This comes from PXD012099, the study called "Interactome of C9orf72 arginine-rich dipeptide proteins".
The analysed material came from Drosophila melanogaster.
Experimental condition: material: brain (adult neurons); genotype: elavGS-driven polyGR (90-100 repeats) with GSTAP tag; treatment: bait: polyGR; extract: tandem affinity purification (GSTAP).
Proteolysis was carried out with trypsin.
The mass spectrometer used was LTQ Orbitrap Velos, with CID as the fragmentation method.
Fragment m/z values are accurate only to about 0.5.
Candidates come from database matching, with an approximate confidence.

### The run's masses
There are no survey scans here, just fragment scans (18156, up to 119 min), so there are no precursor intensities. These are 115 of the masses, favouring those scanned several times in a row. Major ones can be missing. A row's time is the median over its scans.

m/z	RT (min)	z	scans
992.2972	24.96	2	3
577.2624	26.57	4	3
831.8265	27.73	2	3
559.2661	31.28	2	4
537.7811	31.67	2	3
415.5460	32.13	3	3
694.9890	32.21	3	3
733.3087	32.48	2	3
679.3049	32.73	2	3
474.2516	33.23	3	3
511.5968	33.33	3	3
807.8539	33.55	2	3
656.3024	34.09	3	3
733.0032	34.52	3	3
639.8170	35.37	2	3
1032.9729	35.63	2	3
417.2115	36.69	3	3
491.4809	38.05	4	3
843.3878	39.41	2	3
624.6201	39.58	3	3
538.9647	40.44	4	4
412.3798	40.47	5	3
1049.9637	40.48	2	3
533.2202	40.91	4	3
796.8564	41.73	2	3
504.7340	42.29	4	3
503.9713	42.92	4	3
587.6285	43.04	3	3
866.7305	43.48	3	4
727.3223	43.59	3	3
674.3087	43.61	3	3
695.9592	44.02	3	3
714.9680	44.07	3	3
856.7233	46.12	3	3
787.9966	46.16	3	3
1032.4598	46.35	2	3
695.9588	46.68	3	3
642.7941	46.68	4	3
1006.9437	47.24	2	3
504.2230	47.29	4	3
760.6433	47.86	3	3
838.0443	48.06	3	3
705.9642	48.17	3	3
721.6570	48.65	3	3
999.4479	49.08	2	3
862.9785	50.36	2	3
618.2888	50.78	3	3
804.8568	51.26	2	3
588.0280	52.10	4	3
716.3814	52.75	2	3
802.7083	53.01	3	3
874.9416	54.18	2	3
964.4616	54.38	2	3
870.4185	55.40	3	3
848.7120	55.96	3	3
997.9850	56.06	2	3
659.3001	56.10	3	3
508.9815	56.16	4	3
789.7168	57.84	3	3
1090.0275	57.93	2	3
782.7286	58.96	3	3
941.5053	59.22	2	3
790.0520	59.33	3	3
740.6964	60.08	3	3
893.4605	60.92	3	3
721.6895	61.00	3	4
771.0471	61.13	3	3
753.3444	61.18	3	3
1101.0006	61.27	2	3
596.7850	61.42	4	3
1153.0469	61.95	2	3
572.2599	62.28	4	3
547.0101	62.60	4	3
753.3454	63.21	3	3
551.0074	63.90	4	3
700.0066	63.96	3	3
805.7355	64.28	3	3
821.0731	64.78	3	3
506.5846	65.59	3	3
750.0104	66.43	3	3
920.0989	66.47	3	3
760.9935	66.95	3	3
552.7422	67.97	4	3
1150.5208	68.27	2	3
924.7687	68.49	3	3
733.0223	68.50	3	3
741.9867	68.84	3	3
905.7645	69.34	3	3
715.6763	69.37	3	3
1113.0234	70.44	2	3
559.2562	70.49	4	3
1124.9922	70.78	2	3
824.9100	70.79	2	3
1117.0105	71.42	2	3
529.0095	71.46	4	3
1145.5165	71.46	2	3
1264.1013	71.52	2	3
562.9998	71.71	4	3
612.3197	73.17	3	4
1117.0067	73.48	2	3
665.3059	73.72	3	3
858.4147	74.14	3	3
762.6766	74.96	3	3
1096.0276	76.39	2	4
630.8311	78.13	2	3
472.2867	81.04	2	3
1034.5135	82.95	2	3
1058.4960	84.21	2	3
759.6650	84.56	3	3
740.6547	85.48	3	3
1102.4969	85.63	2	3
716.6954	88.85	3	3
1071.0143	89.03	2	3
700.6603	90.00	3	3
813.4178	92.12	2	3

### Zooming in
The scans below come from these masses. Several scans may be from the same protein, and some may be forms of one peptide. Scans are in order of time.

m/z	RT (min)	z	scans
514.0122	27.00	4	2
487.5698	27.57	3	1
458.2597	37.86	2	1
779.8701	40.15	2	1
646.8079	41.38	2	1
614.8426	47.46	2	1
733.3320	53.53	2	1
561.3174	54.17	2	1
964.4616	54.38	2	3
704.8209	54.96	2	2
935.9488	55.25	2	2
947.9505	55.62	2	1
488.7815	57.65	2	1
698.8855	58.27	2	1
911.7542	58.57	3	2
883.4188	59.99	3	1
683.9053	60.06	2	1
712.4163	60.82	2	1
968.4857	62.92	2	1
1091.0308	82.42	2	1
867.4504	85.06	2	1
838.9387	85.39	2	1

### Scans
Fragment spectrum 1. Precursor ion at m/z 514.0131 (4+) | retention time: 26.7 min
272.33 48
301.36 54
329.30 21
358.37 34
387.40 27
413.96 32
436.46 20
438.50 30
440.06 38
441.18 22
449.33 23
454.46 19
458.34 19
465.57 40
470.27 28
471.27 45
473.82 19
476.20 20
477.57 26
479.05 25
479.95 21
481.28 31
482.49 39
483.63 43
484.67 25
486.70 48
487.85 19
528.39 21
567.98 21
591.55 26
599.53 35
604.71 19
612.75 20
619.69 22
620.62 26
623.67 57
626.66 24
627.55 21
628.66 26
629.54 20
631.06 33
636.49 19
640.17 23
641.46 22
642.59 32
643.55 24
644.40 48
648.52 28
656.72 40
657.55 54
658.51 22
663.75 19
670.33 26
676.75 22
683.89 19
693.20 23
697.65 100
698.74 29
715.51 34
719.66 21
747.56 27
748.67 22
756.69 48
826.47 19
Leading candidate: none found

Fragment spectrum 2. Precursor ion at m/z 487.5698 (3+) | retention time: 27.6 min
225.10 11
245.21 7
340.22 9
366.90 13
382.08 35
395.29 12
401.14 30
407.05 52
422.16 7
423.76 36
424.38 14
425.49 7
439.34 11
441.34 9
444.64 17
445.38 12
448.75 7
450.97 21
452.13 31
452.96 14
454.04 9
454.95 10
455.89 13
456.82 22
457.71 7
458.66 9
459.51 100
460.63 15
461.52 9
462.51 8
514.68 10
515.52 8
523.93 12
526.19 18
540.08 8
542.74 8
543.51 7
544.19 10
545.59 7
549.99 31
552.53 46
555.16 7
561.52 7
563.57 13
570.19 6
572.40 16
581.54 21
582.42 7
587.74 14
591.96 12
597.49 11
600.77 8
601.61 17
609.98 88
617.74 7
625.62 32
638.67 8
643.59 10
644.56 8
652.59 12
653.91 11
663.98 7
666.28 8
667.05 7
Leading candidate: ELDE(cam)ANASGDKVR, probability 0.60 or ELD(cam)EANASGDKVR, probability 0.10 or other, probability 0.30
Too few site-determining ions to place the modification firmly.
Source protein: Acetyl-CoA carboxylase, isoform A (Acc, A1Z784), if the peptide is right
Fragment matches for the leading candidate:
- b2-H2O, 225.10
- y7²⁺, 366.90
- y11³⁺, 407.05
- y8²⁺, 423.76
- y9²⁺, 459.51
- b4-H2O, 526.19
- b4, 544.19
- y10²⁺, 552.53
- y11²⁺, 609.98
- y12²⁺, 666.28

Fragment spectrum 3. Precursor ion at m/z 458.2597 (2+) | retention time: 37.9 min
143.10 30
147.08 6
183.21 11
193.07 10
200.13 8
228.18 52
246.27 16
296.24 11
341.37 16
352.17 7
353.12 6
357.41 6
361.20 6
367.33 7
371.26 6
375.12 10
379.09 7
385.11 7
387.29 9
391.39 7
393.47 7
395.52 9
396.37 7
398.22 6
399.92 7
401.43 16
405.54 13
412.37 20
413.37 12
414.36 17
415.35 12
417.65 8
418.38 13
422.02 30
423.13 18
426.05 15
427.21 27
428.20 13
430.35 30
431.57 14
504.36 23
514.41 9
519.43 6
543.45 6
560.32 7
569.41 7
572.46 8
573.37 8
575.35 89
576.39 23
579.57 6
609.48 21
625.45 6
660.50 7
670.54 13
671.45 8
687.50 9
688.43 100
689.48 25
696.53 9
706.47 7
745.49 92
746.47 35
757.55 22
Leading candidate: (cam)-IGLAEEVK, probability 0.70 or other, probability 0.30
Source protein: Acetyl-CoA carboxylase, isoform A (Acc, A1Z784), if the peptide is right
Fragment matches:
- a1, 143.10
- y1, 147.08
- a2, 200.13
- b2, 228.18
- y2, 246.27
- b3, 341.37
- b4, 412.37
- y4, 504.36
- y5, 575.35
- y5 M+1, 576.39
- b6 or y6-H2O, 670.54
- y6, 688.43
- y6 M+1, 689.48
- y7, 745.49
- y7 M+1, 746.47

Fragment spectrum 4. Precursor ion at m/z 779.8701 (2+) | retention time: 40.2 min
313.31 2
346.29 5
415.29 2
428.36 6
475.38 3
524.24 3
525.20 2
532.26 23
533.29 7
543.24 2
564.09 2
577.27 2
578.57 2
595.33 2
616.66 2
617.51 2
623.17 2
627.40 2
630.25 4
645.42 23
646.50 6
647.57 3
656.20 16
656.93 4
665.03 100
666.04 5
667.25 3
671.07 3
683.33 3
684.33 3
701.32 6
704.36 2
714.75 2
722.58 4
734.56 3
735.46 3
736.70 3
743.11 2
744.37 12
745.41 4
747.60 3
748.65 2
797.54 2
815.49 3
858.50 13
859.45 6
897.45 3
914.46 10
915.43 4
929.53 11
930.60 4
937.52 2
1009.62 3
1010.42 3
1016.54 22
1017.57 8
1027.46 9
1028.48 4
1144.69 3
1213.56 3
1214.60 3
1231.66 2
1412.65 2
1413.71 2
Leading candidate: DDPSQSANVLGEAQK, probability 0.99
Source protein: Immunoglobulin G-binding protein A (spa, P38507, Staphylococcus aureus), a common contaminant
Fragment matches:
- y3, 346.29
- y4, 475.38
- y5, 532.26
- y5 M+1, 533.29
- b5, 543.24
- y6-H2O, 627.40
- b6, 630.25
- y6, 645.42
- y6 M+1, 646.50
- y13²⁺, 665.03
- b7-H2O, 683.33
- b7, 701.32
- y14²⁺, 722.58
- y7, 744.37
- y7 M+1, 745.41
- b8, 815.49
- y8, 858.50
- y8 M+1, 859.45
- b9-NH3, 897.45
- b9, 914.46
- b9 M+1, 915.43
- y9, 929.53
- y9 M+1, 930.60
- b10-H2O, 1009.62
- b10-NH3, 1010.42
- y10, 1016.54
- y10 M+1, 1017.57
- b10, 1027.46
- b10 M+1, 1028.48
- y11, 1144.69
- b12, 1213.56
- y12-NH3, 1214.60
- y12, 1231.66
- b14, 1412.65

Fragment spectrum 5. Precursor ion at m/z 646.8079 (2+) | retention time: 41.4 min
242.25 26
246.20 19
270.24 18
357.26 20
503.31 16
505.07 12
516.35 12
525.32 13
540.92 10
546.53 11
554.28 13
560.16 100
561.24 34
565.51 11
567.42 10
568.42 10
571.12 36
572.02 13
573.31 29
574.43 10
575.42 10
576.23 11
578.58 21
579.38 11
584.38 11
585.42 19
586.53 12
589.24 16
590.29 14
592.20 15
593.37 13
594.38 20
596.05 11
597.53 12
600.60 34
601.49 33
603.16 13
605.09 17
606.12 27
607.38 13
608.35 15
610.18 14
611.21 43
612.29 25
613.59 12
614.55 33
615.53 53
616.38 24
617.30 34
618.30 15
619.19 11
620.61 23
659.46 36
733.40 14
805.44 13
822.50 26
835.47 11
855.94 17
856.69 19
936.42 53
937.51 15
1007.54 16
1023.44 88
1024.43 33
Leading candidate: (cam)-VLSPYDAEDAR, probability 0.45 or other, probability 0.55
Source protein: Pyruvate dehydrogenase E1 component subunit beta, mitochondrial (Pdhb, Q7K5K3), if the peptide is right
Fragment matches:
- a2, 242.25
- y2, 246.20
- b2, 270.24
- b3, 357.26
- y5, 561.24
- b5, 617.30
- b5 M+1, 618.30
- y8, 936.42
- y8 M+1, 937.51
- y9, 1023.44
- y9 M+1, 1024.43

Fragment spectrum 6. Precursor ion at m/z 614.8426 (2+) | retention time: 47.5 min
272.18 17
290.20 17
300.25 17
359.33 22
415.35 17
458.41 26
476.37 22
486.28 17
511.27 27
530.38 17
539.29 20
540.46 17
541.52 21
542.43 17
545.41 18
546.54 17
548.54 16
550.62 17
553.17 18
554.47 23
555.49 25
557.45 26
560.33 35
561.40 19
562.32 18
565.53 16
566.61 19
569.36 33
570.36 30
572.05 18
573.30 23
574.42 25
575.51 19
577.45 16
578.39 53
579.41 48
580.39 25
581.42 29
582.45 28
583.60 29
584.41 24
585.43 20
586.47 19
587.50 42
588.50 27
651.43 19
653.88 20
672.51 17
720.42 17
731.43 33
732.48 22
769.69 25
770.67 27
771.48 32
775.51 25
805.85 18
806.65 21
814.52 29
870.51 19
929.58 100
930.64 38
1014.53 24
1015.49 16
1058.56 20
Leading candidate: (cam)-LEDEQVVVLK, probability 0.75 or LE(cam)DEQVVVLK, probability 0.10 or other, probability 0.15
Too few site-determining ions to place the modification firmly.
Source protein: Myosin heavy chain, muscle (Mhc, P05661)
Fragment matches for the leading candidate:
- a2, 272.18
- b2, 300.25
- y3, 359.33
- b3, 415.35
- y4, 458.41
- y5, 557.45
- b6, 771.48
- y7, 814.52
- b7, 870.51
- y8, 929.58
- y8 M+1, 930.64
- y9, 1058.56

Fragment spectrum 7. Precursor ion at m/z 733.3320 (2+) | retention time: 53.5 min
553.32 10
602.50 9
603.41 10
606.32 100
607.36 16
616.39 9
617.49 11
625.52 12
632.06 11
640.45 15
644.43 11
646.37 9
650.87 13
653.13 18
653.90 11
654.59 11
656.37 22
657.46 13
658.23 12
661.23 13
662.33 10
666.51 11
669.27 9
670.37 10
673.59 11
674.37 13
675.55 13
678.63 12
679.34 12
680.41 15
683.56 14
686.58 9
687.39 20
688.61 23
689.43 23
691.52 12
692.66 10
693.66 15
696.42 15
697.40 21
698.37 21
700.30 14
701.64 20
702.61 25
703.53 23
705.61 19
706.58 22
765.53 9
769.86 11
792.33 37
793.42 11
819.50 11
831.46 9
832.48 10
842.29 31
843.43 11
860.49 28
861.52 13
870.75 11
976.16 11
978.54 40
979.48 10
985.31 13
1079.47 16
Leading candidate: AADETWE(cam)PFASGK, probability 0.90
Source protein: Transthyretin (TTR, O46375, Bos taurus), a common contaminant
Fragment matches:
- y6, 606.32
- y6 M+1, 607.36
- b6, 674.37
- y7, 792.33
- y7 M+1, 793.42
- b7-H2O, 842.29
- b7-H2O M+1, 843.43
- b7, 860.49
- b7 M+1, 861.52
- y8, 978.54
- y8 M+1, 979.48
- y9, 1079.47

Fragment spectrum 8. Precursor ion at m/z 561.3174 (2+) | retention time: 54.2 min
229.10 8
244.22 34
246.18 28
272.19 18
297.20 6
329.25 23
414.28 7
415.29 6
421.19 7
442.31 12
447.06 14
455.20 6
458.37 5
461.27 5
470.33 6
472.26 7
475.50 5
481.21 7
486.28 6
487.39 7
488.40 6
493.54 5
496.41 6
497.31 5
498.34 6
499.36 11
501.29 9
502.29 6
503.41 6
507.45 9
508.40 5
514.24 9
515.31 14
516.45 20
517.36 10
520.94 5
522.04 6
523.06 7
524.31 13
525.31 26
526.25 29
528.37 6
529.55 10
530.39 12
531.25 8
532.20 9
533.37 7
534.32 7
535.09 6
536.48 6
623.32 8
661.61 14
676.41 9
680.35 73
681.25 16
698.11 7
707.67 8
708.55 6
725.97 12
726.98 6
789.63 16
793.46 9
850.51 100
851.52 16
Leading candidate: (cam)-TIGIGSYVVR, probability 0.65 or other, probability 0.35
Source protein: Acetyl-CoA carboxylase, isoform A (Acc, A1Z784), if the peptide is right
Fragment matches:
- a2, 244.22
- b2, 272.19
- b3, 329.25
- a4, 414.28
- b4, 442.31
- b5-H2O, 481.21
- b5, 499.36
- y4, 536.48
- y5, 623.32
- y6, 680.35
- y6 M+1, 681.25
- y7, 793.46
- y8, 850.51
- y8 M+1, 851.52

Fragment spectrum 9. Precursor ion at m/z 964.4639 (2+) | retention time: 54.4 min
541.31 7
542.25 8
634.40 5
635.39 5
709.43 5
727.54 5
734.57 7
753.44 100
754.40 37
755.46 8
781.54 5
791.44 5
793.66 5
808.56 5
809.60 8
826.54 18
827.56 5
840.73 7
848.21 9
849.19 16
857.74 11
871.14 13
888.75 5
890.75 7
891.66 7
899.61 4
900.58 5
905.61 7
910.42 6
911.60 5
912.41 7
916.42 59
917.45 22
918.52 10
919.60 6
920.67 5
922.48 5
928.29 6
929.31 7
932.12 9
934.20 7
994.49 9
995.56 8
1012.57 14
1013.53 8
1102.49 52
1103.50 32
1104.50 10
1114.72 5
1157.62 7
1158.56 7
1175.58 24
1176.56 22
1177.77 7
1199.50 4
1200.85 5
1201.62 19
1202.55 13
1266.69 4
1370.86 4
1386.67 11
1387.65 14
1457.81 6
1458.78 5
Leading candidate: unassigned

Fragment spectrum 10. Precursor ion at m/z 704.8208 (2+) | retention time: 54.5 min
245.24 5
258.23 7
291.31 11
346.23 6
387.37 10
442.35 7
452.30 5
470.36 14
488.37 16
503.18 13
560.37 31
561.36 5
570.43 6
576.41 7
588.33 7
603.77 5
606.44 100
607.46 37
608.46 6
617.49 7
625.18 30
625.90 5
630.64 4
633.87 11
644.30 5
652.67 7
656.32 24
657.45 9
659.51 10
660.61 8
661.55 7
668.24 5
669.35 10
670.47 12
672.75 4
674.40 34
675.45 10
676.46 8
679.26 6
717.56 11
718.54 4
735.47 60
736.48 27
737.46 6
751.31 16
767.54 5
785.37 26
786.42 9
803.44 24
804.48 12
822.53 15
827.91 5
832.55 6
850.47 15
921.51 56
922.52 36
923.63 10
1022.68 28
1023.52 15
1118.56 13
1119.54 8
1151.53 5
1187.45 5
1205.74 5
Compared with scan 7, the neutral mass is about 57.02 Da lighter. The peaks in common include that scan's b6 and y6. Moved by the same mass: that scan's b7 to 803.44, y7 to 735.47, y8 to 921.51, y9 to 1022.68.
Leading candidate: AADETWEPFASGK, probability 0.99
Source protein: Transthyretin (TTR, O46375, Bos taurus), a common contaminant
Fragment matches:
- b3, 258.23
- y3, 291.31
- b4, 387.37
- y8-H2O²⁺, 452.30
- b5-H2O, 470.36
- b5, 488.37
- y10²⁺, 576.41
- y6-H2O, 588.33
- y6, 606.44
- y6 M+1, 607.46
- y11²⁺, 633.87
- b6-H2O, 656.32
- b6-H2O M+1, 657.45
- y12²⁺, 669.35
- b6, 674.40
- b6 M+1, 675.45
- y7-H2O, 717.56
- y7, 735.47
- y7 M+1, 736.48
- b7-H2O, 785.37
- b7-H2O M+1, 786.42
- b7, 803.44
- b7 M+1, 804.48
- y8, 921.51
- y8 M+1, 922.52
- y9, 1022.68
- y9 M+1, 1023.52
- b10, 1118.56
- b10 M+1, 1119.54
- y10, 1151.53
- b11, 1205.74

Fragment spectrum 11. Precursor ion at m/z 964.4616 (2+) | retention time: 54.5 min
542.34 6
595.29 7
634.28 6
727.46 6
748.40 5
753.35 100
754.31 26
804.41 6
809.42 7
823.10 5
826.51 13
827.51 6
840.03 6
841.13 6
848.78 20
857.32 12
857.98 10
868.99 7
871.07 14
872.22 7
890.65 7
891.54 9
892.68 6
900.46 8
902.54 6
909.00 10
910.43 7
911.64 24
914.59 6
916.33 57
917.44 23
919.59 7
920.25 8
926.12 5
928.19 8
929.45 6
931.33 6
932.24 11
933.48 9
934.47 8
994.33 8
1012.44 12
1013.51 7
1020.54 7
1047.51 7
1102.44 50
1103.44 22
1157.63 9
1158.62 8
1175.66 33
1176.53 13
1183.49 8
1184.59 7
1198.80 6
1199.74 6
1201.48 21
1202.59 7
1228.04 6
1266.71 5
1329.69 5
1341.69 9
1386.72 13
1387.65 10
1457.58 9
Leading candidate: TLQQAGQVWYPD(cam)SSYK, probability 0.40 or TLQQAGQVWYPDSSYK(cam), probability 0.10 or other, probability 0.50
Too few site-determining ions to place the modification firmly.
Source protein: Acetyl-CoA carboxylase, isoform A (Acc, A1Z784), if the peptide is right
Fragment matches for the leading candidate:
- b5, 542.34
- b7, 727.46
- y6, 753.35
- y6 M+1, 754.31
- b8-NH3, 809.42
- b8, 826.51
- b8 M+1, 827.51
- y14²⁺, 857.32
- y7, 916.33
- y7 M+1, 917.44
- b9, 1012.44
- b9 M+1, 1013.51
- y8, 1102.44
- y8 M+1, 1103.44
- b10-H2O, 1157.63
- b10, 1175.66
- b10 M+1, 1176.53
- y9-H2O, 1183.49
- y9, 1201.48
- y9 M+1, 1202.59
- y10, 1329.69
- y11, 1386.72
- y11 M+1, 1387.65
- y12, 1457.58

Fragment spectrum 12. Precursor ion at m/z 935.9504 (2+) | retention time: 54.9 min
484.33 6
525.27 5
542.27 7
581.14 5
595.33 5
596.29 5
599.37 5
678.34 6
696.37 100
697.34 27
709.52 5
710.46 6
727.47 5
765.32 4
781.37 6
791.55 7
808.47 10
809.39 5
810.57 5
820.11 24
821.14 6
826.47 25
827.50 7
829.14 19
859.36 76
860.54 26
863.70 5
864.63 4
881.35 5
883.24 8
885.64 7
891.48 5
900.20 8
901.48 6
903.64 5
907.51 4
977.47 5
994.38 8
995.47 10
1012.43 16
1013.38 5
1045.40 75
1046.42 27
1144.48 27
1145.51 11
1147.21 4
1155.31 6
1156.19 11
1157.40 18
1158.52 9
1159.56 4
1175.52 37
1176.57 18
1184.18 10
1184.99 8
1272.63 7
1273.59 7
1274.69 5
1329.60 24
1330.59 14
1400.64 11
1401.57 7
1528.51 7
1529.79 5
Leading candidate: TLQQAGQVWYPDSSYK, probability 0.99
Source protein: Acetyl-CoA carboxylase, isoform A (Acc, A1Z784)
Fragment matches:
- y4, 484.33
- b5-NH3, 525.27
- b5, 542.27
- y6-H2O, 678.34
- y6, 696.37
- y6 M+1, 697.34
- b7-NH3, 710.46
- b7, 727.47
- b8-H2O, 808.47
- y14-H2O²⁺, 820.11
- b8, 826.47
- b8 M+1, 827.50
- y14²⁺, 829.14
- y7, 859.36
- y7 M+1, 860.54
- b9-NH3, 995.47
- b9, 1012.43
- b9 M+1, 1013.38
- y8, 1045.40
- y8 M+1, 1046.42
- y9, 1144.48
- y9 M+1, 1145.51
- b10, 1175.52
- b10 M+1, 1176.57
- y11, 1329.60
- y11 M+1, 1330.59
- y12, 1400.64
- y12 M+1, 1401.57

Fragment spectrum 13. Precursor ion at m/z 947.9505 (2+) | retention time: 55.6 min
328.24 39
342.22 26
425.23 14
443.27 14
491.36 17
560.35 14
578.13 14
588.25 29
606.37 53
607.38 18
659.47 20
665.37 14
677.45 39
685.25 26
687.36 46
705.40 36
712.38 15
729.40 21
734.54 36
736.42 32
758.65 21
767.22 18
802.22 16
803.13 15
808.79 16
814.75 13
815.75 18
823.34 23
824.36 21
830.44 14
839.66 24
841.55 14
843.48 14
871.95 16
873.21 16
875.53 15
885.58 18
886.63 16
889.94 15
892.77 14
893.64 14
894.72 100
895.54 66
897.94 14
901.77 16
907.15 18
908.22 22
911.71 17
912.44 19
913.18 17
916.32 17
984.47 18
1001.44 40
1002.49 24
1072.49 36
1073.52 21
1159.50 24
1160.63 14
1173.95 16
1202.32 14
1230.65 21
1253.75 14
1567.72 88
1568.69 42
Leading candidate: (cam)-NKENQC(cam)GIASASSYPLV, probability 0.20 or NKE(cam)NQC(cam)GIASASSYPLV, probability 0.15 or other, probability 0.65
Too few site-determining ions to place the modification firmly.
Source protein: Cathepsin L1 (CtsL1, Q95029), if the peptide is right
Fragment matches for the leading candidate:
- y3, 328.24
- y4, 491.36
- y5-H2O, 560.35
- b12²⁺, 659.47
- y6, 665.37
- y7, 736.42
- y8, 823.34
- y9, 894.72
- y9 M+1, 895.54
- b8-NH3, 984.47
- b8, 1001.44
- b8 M+1, 1002.49
- b9, 1072.49
- b9 M+1, 1073.52
- b10, 1159.50
- b10 M+1, 1160.63
- b11, 1230.65
- b14, 1567.72
- b14 M+1, 1568.69

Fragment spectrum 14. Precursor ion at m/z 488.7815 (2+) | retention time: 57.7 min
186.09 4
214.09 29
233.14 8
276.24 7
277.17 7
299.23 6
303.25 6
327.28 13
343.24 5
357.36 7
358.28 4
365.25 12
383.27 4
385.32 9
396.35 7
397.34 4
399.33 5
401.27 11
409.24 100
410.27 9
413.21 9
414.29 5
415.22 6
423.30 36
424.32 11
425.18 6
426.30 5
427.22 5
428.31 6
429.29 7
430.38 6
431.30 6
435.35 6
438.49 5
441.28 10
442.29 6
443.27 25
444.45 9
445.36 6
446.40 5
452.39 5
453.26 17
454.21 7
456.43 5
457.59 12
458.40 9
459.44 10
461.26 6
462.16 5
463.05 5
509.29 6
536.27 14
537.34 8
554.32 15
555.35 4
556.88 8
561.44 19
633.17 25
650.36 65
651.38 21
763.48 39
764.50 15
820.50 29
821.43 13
Leading candidate: (cam)-VGINIFTR, probability 0.85 or other, probability 0.15
Source protein: Avidin (AVD, P02701, Gallus gallus), a common contaminant
Fragment matches:
- a2, 186.09
- b2, 214.09
- y2, 276.24
- a3, 299.23
- b3, 327.28
- y3, 423.30
- y3 M+1, 424.32
- b4, 441.28
- y4 or b5-H2O, 536.27
- b5, 554.32
- b5 M+1, 555.35
- y5, 650.36
- y5 M+1, 651.38
- y6, 763.48
- y6 M+1, 764.50
- y7, 820.50
- y7 M+1, 821.43

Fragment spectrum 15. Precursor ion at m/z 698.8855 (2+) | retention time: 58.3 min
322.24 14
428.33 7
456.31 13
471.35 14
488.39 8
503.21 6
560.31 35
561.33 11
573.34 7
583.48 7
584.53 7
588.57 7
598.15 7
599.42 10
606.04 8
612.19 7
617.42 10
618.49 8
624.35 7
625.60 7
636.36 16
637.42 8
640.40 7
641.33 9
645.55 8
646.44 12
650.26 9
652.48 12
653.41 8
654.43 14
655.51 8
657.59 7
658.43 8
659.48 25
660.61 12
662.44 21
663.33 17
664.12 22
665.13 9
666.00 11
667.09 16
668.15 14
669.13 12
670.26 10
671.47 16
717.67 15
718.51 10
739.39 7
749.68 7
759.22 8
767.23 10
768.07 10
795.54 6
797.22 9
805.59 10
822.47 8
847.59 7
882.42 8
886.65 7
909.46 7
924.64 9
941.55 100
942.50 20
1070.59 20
Leading candidate: GGVLEPE(cam)GIVEIK, probability 0.40 or other, probability 0.60
Source protein: Acetyl-CoA carboxylase, isoform A (Acc, A1Z784), if the peptide is right
Fragment matches:
- a5, 428.33
- b5, 456.31
- y8²⁺ or y4-NH3, 471.35
- y4, 488.39
- y6-H2O, 640.40
- y6, 658.43
- b7, 739.39
- b9, 909.46
- y8, 941.55
- y8 M+1, 942.50
- y9, 1070.59

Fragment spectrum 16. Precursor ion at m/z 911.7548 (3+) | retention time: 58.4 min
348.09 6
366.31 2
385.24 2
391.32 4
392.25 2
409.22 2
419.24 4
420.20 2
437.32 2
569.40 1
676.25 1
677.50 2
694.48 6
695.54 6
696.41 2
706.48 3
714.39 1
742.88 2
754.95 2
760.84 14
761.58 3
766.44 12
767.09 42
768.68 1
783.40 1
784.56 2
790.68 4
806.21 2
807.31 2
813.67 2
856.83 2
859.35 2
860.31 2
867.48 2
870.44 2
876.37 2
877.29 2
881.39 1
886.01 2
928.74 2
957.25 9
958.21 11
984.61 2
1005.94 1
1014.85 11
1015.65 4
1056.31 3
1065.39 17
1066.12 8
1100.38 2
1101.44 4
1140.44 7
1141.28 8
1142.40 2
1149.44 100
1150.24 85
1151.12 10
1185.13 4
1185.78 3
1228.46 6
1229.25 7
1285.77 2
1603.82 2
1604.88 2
Leading candidate: none found

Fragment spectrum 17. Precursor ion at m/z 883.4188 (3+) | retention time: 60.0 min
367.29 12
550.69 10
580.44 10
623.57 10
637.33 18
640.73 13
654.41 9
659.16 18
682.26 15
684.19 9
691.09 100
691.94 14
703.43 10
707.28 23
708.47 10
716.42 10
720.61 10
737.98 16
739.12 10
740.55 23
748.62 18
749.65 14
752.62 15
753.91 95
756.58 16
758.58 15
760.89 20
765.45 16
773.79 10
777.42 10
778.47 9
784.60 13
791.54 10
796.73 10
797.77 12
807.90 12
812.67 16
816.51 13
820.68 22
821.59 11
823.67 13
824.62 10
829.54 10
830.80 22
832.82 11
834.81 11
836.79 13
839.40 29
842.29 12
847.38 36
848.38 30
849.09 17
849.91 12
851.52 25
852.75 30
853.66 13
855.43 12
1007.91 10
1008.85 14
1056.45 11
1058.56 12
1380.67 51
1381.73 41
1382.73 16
Leading candidate: SPGEKEPPSFDVTGLSLGSEYM(ox)FR as its M+2 isotope, probability 0.30 or other, probability 0.70
Source protein: Bent, isoform F (bt, D1YSG0), if the peptide is right
Fragment matches:
- b7-H2O, 707.28
- b7-H2O M+1, 708.47
- b20²⁺, 1007.91
- b10, 1056.45

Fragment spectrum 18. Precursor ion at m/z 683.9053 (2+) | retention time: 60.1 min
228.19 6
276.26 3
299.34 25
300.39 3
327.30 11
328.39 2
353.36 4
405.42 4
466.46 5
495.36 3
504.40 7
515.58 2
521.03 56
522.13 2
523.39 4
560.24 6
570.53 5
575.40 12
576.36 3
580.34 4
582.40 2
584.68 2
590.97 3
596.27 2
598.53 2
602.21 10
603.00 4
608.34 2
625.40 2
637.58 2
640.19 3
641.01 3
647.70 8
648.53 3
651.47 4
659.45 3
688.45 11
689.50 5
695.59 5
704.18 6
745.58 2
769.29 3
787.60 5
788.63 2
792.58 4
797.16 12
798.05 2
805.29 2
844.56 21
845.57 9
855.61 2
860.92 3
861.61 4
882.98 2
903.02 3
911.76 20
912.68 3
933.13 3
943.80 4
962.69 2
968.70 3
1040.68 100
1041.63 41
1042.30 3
Leading candidate: LGGVPVGVIAVETR, probability 0.99
Source protein: Acetyl-CoA carboxylase, isoform A (Acc, A1Z784)
Fragment matches:
- b3, 228.19
- y2, 276.26
- a4, 299.34
- b4, 327.30
- y3, 405.42
- a6, 495.36
- y4, 504.40
- y10²⁺, 521.03
- b6, 523.39
- y5, 575.40
- y5 M+1, 576.36
- b7, 580.34
- a8, 651.47
- y6, 688.45
- y6 M+1, 689.50
- y7, 787.60
- y7 M+1, 788.63
- b9, 792.58
- y8, 844.56
- b11, 962.69
- y10, 1040.68
- y10 M+1, 1041.63

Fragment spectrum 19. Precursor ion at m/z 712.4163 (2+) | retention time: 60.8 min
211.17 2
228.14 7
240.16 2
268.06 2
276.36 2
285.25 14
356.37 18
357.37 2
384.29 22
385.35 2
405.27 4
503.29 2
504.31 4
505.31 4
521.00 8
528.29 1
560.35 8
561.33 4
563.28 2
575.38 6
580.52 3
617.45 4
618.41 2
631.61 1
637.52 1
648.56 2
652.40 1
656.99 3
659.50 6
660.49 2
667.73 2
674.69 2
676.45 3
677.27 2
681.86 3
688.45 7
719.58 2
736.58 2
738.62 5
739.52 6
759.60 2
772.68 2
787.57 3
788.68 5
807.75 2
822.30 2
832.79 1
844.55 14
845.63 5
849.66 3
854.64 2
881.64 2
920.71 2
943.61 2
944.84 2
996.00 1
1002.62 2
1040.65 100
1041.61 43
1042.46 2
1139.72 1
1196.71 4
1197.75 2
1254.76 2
Compared with scan 18, this peptide measures about 57.02 Da heavier. Recurring here: scan 18's y3, y4, y5, y6, y7, y8, y10 and y10²⁺. Shifted by that mass: scan 18's b3 to 285.25, b4 to 384.29, b6 to 580.52, b9 to 849.66.
Leading candidate: (cam)-LGGVPVGVIAVETR, probability 0.70 or other, probability 0.30
Source protein: Acetyl-CoA carboxylase, isoform A (Acc, A1Z784), if the peptide is right
Fragment matches:
- b2-NH3, 211.17
- b2, 228.14
- b3, 285.25
- a4, 356.37
- b4, 384.29
- b4 M+1, 385.35
- y3, 405.27
- y4, 504.31
- y10²⁺, 521.00
- y5, 575.38
- b6, 580.52
- y6, 688.45
- b8, 736.58
- y7, 787.57
- y8, 844.55
- y8 M+1, 845.63
- b9, 849.66
- y9, 943.61
- b11-NH3, 1002.62
- y10, 1040.65
- y10 M+1, 1041.61
- y12, 1196.71
- y12 M+1, 1197.75

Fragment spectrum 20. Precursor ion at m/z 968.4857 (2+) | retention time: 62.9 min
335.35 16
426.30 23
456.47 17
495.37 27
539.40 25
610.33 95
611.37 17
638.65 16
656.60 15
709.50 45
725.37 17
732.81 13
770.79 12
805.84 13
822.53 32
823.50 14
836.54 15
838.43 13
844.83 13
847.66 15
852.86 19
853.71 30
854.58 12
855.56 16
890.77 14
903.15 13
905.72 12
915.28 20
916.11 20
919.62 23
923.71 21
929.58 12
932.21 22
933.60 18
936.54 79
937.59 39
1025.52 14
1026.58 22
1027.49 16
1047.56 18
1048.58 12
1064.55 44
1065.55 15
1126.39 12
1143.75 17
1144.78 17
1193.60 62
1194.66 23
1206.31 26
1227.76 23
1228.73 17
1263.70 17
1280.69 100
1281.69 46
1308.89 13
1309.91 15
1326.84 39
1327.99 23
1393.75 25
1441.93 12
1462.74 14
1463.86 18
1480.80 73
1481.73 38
Leading candidate: SGVLVSLSEQNLVDC(cam)STK, probability 0.99
Source protein: Cathepsin L1 (CtsL1, Q95029)
Fragment matches:
- y3, 335.35
- b5, 456.47
- y4, 495.37
- y5, 610.33
- y5 M+1, 611.37
- b7, 656.60
- y6, 709.50
- y7, 822.53
- y7 M+1, 823.50
- y8, 936.54
- y8 M+1, 937.59
- y9-NH3, 1047.56
- y9-NH3 M+1, 1048.58
- y9, 1064.55
- y9 M+1, 1065.55
- y10, 1193.60
- y10 M+1, 1194.66
- b12, 1227.76
- b12 M+1, 1228.73
- y11-NH3, 1263.70
- y11, 1280.69
- y11 M+1, 1281.69
- b13-H2O, 1308.89
- b13, 1326.84
- b13 M+1, 1327.99
- y12, 1393.75
- b14, 1441.93
- y13-H2O, 1462.74
- y13, 1480.80
- y13 M+1, 1481.73

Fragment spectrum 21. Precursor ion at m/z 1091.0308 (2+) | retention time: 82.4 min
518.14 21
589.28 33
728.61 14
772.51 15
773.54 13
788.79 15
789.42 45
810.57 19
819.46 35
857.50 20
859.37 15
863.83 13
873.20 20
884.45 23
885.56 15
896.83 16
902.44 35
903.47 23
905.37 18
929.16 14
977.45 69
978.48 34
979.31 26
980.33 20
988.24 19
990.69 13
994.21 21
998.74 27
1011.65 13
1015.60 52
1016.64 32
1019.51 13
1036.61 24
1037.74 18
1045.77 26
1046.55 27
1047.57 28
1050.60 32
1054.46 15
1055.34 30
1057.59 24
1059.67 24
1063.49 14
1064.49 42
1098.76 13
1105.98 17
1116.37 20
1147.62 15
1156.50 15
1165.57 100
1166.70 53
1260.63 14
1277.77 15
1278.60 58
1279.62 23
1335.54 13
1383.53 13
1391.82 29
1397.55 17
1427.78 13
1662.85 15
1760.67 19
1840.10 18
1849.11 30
Leading candidate: no peptide assigned

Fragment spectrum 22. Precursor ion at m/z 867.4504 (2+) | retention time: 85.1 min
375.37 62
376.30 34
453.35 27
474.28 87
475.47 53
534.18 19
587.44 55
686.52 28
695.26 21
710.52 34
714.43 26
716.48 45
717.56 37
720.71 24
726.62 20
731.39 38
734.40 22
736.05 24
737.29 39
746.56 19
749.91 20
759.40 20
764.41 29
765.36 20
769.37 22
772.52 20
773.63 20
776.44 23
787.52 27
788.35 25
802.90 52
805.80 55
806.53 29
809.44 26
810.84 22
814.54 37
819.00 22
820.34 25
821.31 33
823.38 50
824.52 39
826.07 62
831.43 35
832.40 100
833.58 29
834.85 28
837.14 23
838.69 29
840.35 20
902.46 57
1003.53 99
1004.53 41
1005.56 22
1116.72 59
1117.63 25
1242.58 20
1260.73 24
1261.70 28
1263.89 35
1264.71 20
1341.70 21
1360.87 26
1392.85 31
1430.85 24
Leading candidate: ELVEFLTE(cam)EIVAER, probability 0.60 or ELVEFLTEE(cam)IVAER, probability 0.15 or other, probability 0.25
Too few site-determining ions to place the modification firmly.
Source protein: CG6459 protein (CG6459, A0APE4), if the peptide is right
Fragment matches for the leading candidate:
- y3, 375.37
- b4-H2O, 453.35
- y4, 474.28
- y5, 587.44
- y6, 716.48
- b6, 731.39
- y12²⁺, 746.56
- y13²⁺, 802.90
- b7-H2O, 814.54
- b7, 832.40
- b7 M+1, 833.58
- y7, 902.46
- y8, 1003.53
- y8 M+1, 1004.53
- y9, 1116.72
- y9 M+1, 1117.63
- b10-H2O, 1242.58
- b10, 1260.73
- y10, 1263.89
- y10 M+1, 1264.71
- b11-H2O, 1341.70
- y11, 1392.85
- b12, 1430.85

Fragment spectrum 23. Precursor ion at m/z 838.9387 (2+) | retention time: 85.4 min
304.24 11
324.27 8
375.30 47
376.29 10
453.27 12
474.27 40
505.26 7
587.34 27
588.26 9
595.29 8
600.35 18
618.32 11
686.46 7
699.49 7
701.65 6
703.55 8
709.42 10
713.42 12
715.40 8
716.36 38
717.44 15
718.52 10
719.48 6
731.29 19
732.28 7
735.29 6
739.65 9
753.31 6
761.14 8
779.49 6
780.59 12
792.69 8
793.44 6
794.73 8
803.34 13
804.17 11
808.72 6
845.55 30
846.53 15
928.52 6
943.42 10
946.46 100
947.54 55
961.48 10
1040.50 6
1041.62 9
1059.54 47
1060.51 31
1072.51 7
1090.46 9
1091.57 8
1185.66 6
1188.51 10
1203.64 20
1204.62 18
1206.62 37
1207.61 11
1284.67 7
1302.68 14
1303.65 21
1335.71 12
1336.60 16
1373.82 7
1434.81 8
Leading candidate: ELVEFLTEEIVAER, probability 0.99
Source protein: CG6459 protein (CG6459, A0APE4)
Fragment matches:
- y2, 304.24
- b3-H2O, 324.27
- y3, 375.30
- y3 M+1, 376.29
- b4-H2O, 453.27
- y4, 474.27
- y5, 587.34
- y5 M+1, 588.26
- b5-H2O, 600.35
- b5, 618.32
- y6-NH3, 699.49
- b6-H2O, 713.42
- y6, 716.36
- y6 M+1, 717.44
- b6, 731.29
- b6 M+1, 732.28
- y7, 845.55
- y7 M+1, 846.53
- y8-H2O, 928.52
- b8-H2O, 943.42
- y8, 946.46
- y8 M+1, 947.54
- b8, 961.48
- y9-H2O, 1041.62
- y9, 1059.54
- y9 M+1, 1060.51
- b9-H2O, 1072.51
- b9, 1090.46
- b9 M+1, 1091.57
- b10-H2O, 1185.66
- b10, 1203.64
- b10 M+1, 1204.62
- y10, 1206.62
- y10 M+1, 1207.61
- b11-H2O, 1284.67
- b11, 1302.68
- y11, 1335.71
- b12, 1373.82
- y12, 1434.81

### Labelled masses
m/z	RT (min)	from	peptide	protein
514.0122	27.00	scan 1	unknown	-
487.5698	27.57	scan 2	ELDE(cam)ANASGDKVR (uncertain)	Acc, if the peptide is right
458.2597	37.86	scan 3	(cam)-IGLAEEVK (uncertain)	Acc, if the peptide is right
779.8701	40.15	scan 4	DDPSQSANVLGEAQK	spa of Staphylococcus aureus, a contaminant
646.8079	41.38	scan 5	(cam)-VLSPYDAEDAR (only a guess)	Pdhb, if the peptide is right
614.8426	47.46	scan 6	(cam)-LEDEQVVVLK (site uncertain)	Mhc
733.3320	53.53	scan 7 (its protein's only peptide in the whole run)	AADETWE(cam)PFASGK	TTR of Bos taurus, a contaminant (rests on one peptide)
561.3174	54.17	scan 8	(cam)-TIGIGSYVVR (uncertain)	Acc, if the peptide is right
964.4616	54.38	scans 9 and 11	TLQQAGQVWYPD(cam)SSYK (only a guess)	Acc, if the peptide is right
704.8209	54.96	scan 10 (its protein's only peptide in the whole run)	AADETWEPFASGK	TTR of Bos taurus, a contaminant (rests on one peptide)
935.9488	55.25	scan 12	TLQQAGQVWYPDSSYK	Acc
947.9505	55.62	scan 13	(cam)-NKENQC(cam)GIASASSYPLV (only a guess)	CtsL1, if the peptide is right
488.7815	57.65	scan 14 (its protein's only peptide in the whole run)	(cam)-VGINIFTR	AVD of Gallus gallus, a contaminant (rests on one peptide)
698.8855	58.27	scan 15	GGVLEPE(cam)GIVEIK (only a guess)	Acc, if the peptide is right
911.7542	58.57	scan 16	unknown	-
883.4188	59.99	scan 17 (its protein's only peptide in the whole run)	SPGEKEPPSFDVTGLSLGSEYM(ox)FR as its M+2 isotope (only a guess)	Bent, isoform F (D1YSG0), if the peptide is right (rests on one peptide)
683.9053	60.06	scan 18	LGGVPVGVIAVETR	Acc
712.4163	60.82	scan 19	(cam)-LGGVPVGVIAVETR (uncertain)	Acc, if the peptide is right
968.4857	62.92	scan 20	SGVLVSLSEQNLVDC(cam)STK	CtsL1
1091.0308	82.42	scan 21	unknown	-
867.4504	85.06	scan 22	ELVEFLTE(cam)EIVAER (uncertain)	CG6459 protein (A0APE4), if the peptide is right
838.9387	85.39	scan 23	ELVEFLTEEIVAER	CG6459 protein (A0APE4)

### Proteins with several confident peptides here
- Scans 12 and 18: 2 peptides of Acetyl-CoA carboxylase, isoform A (Acc, A1Z784). These scans cover residues 2109-2122 and 2141-2156 of its 2482 residues. Scans 2, 3, 8, 11, 15 and 19 may belong here too.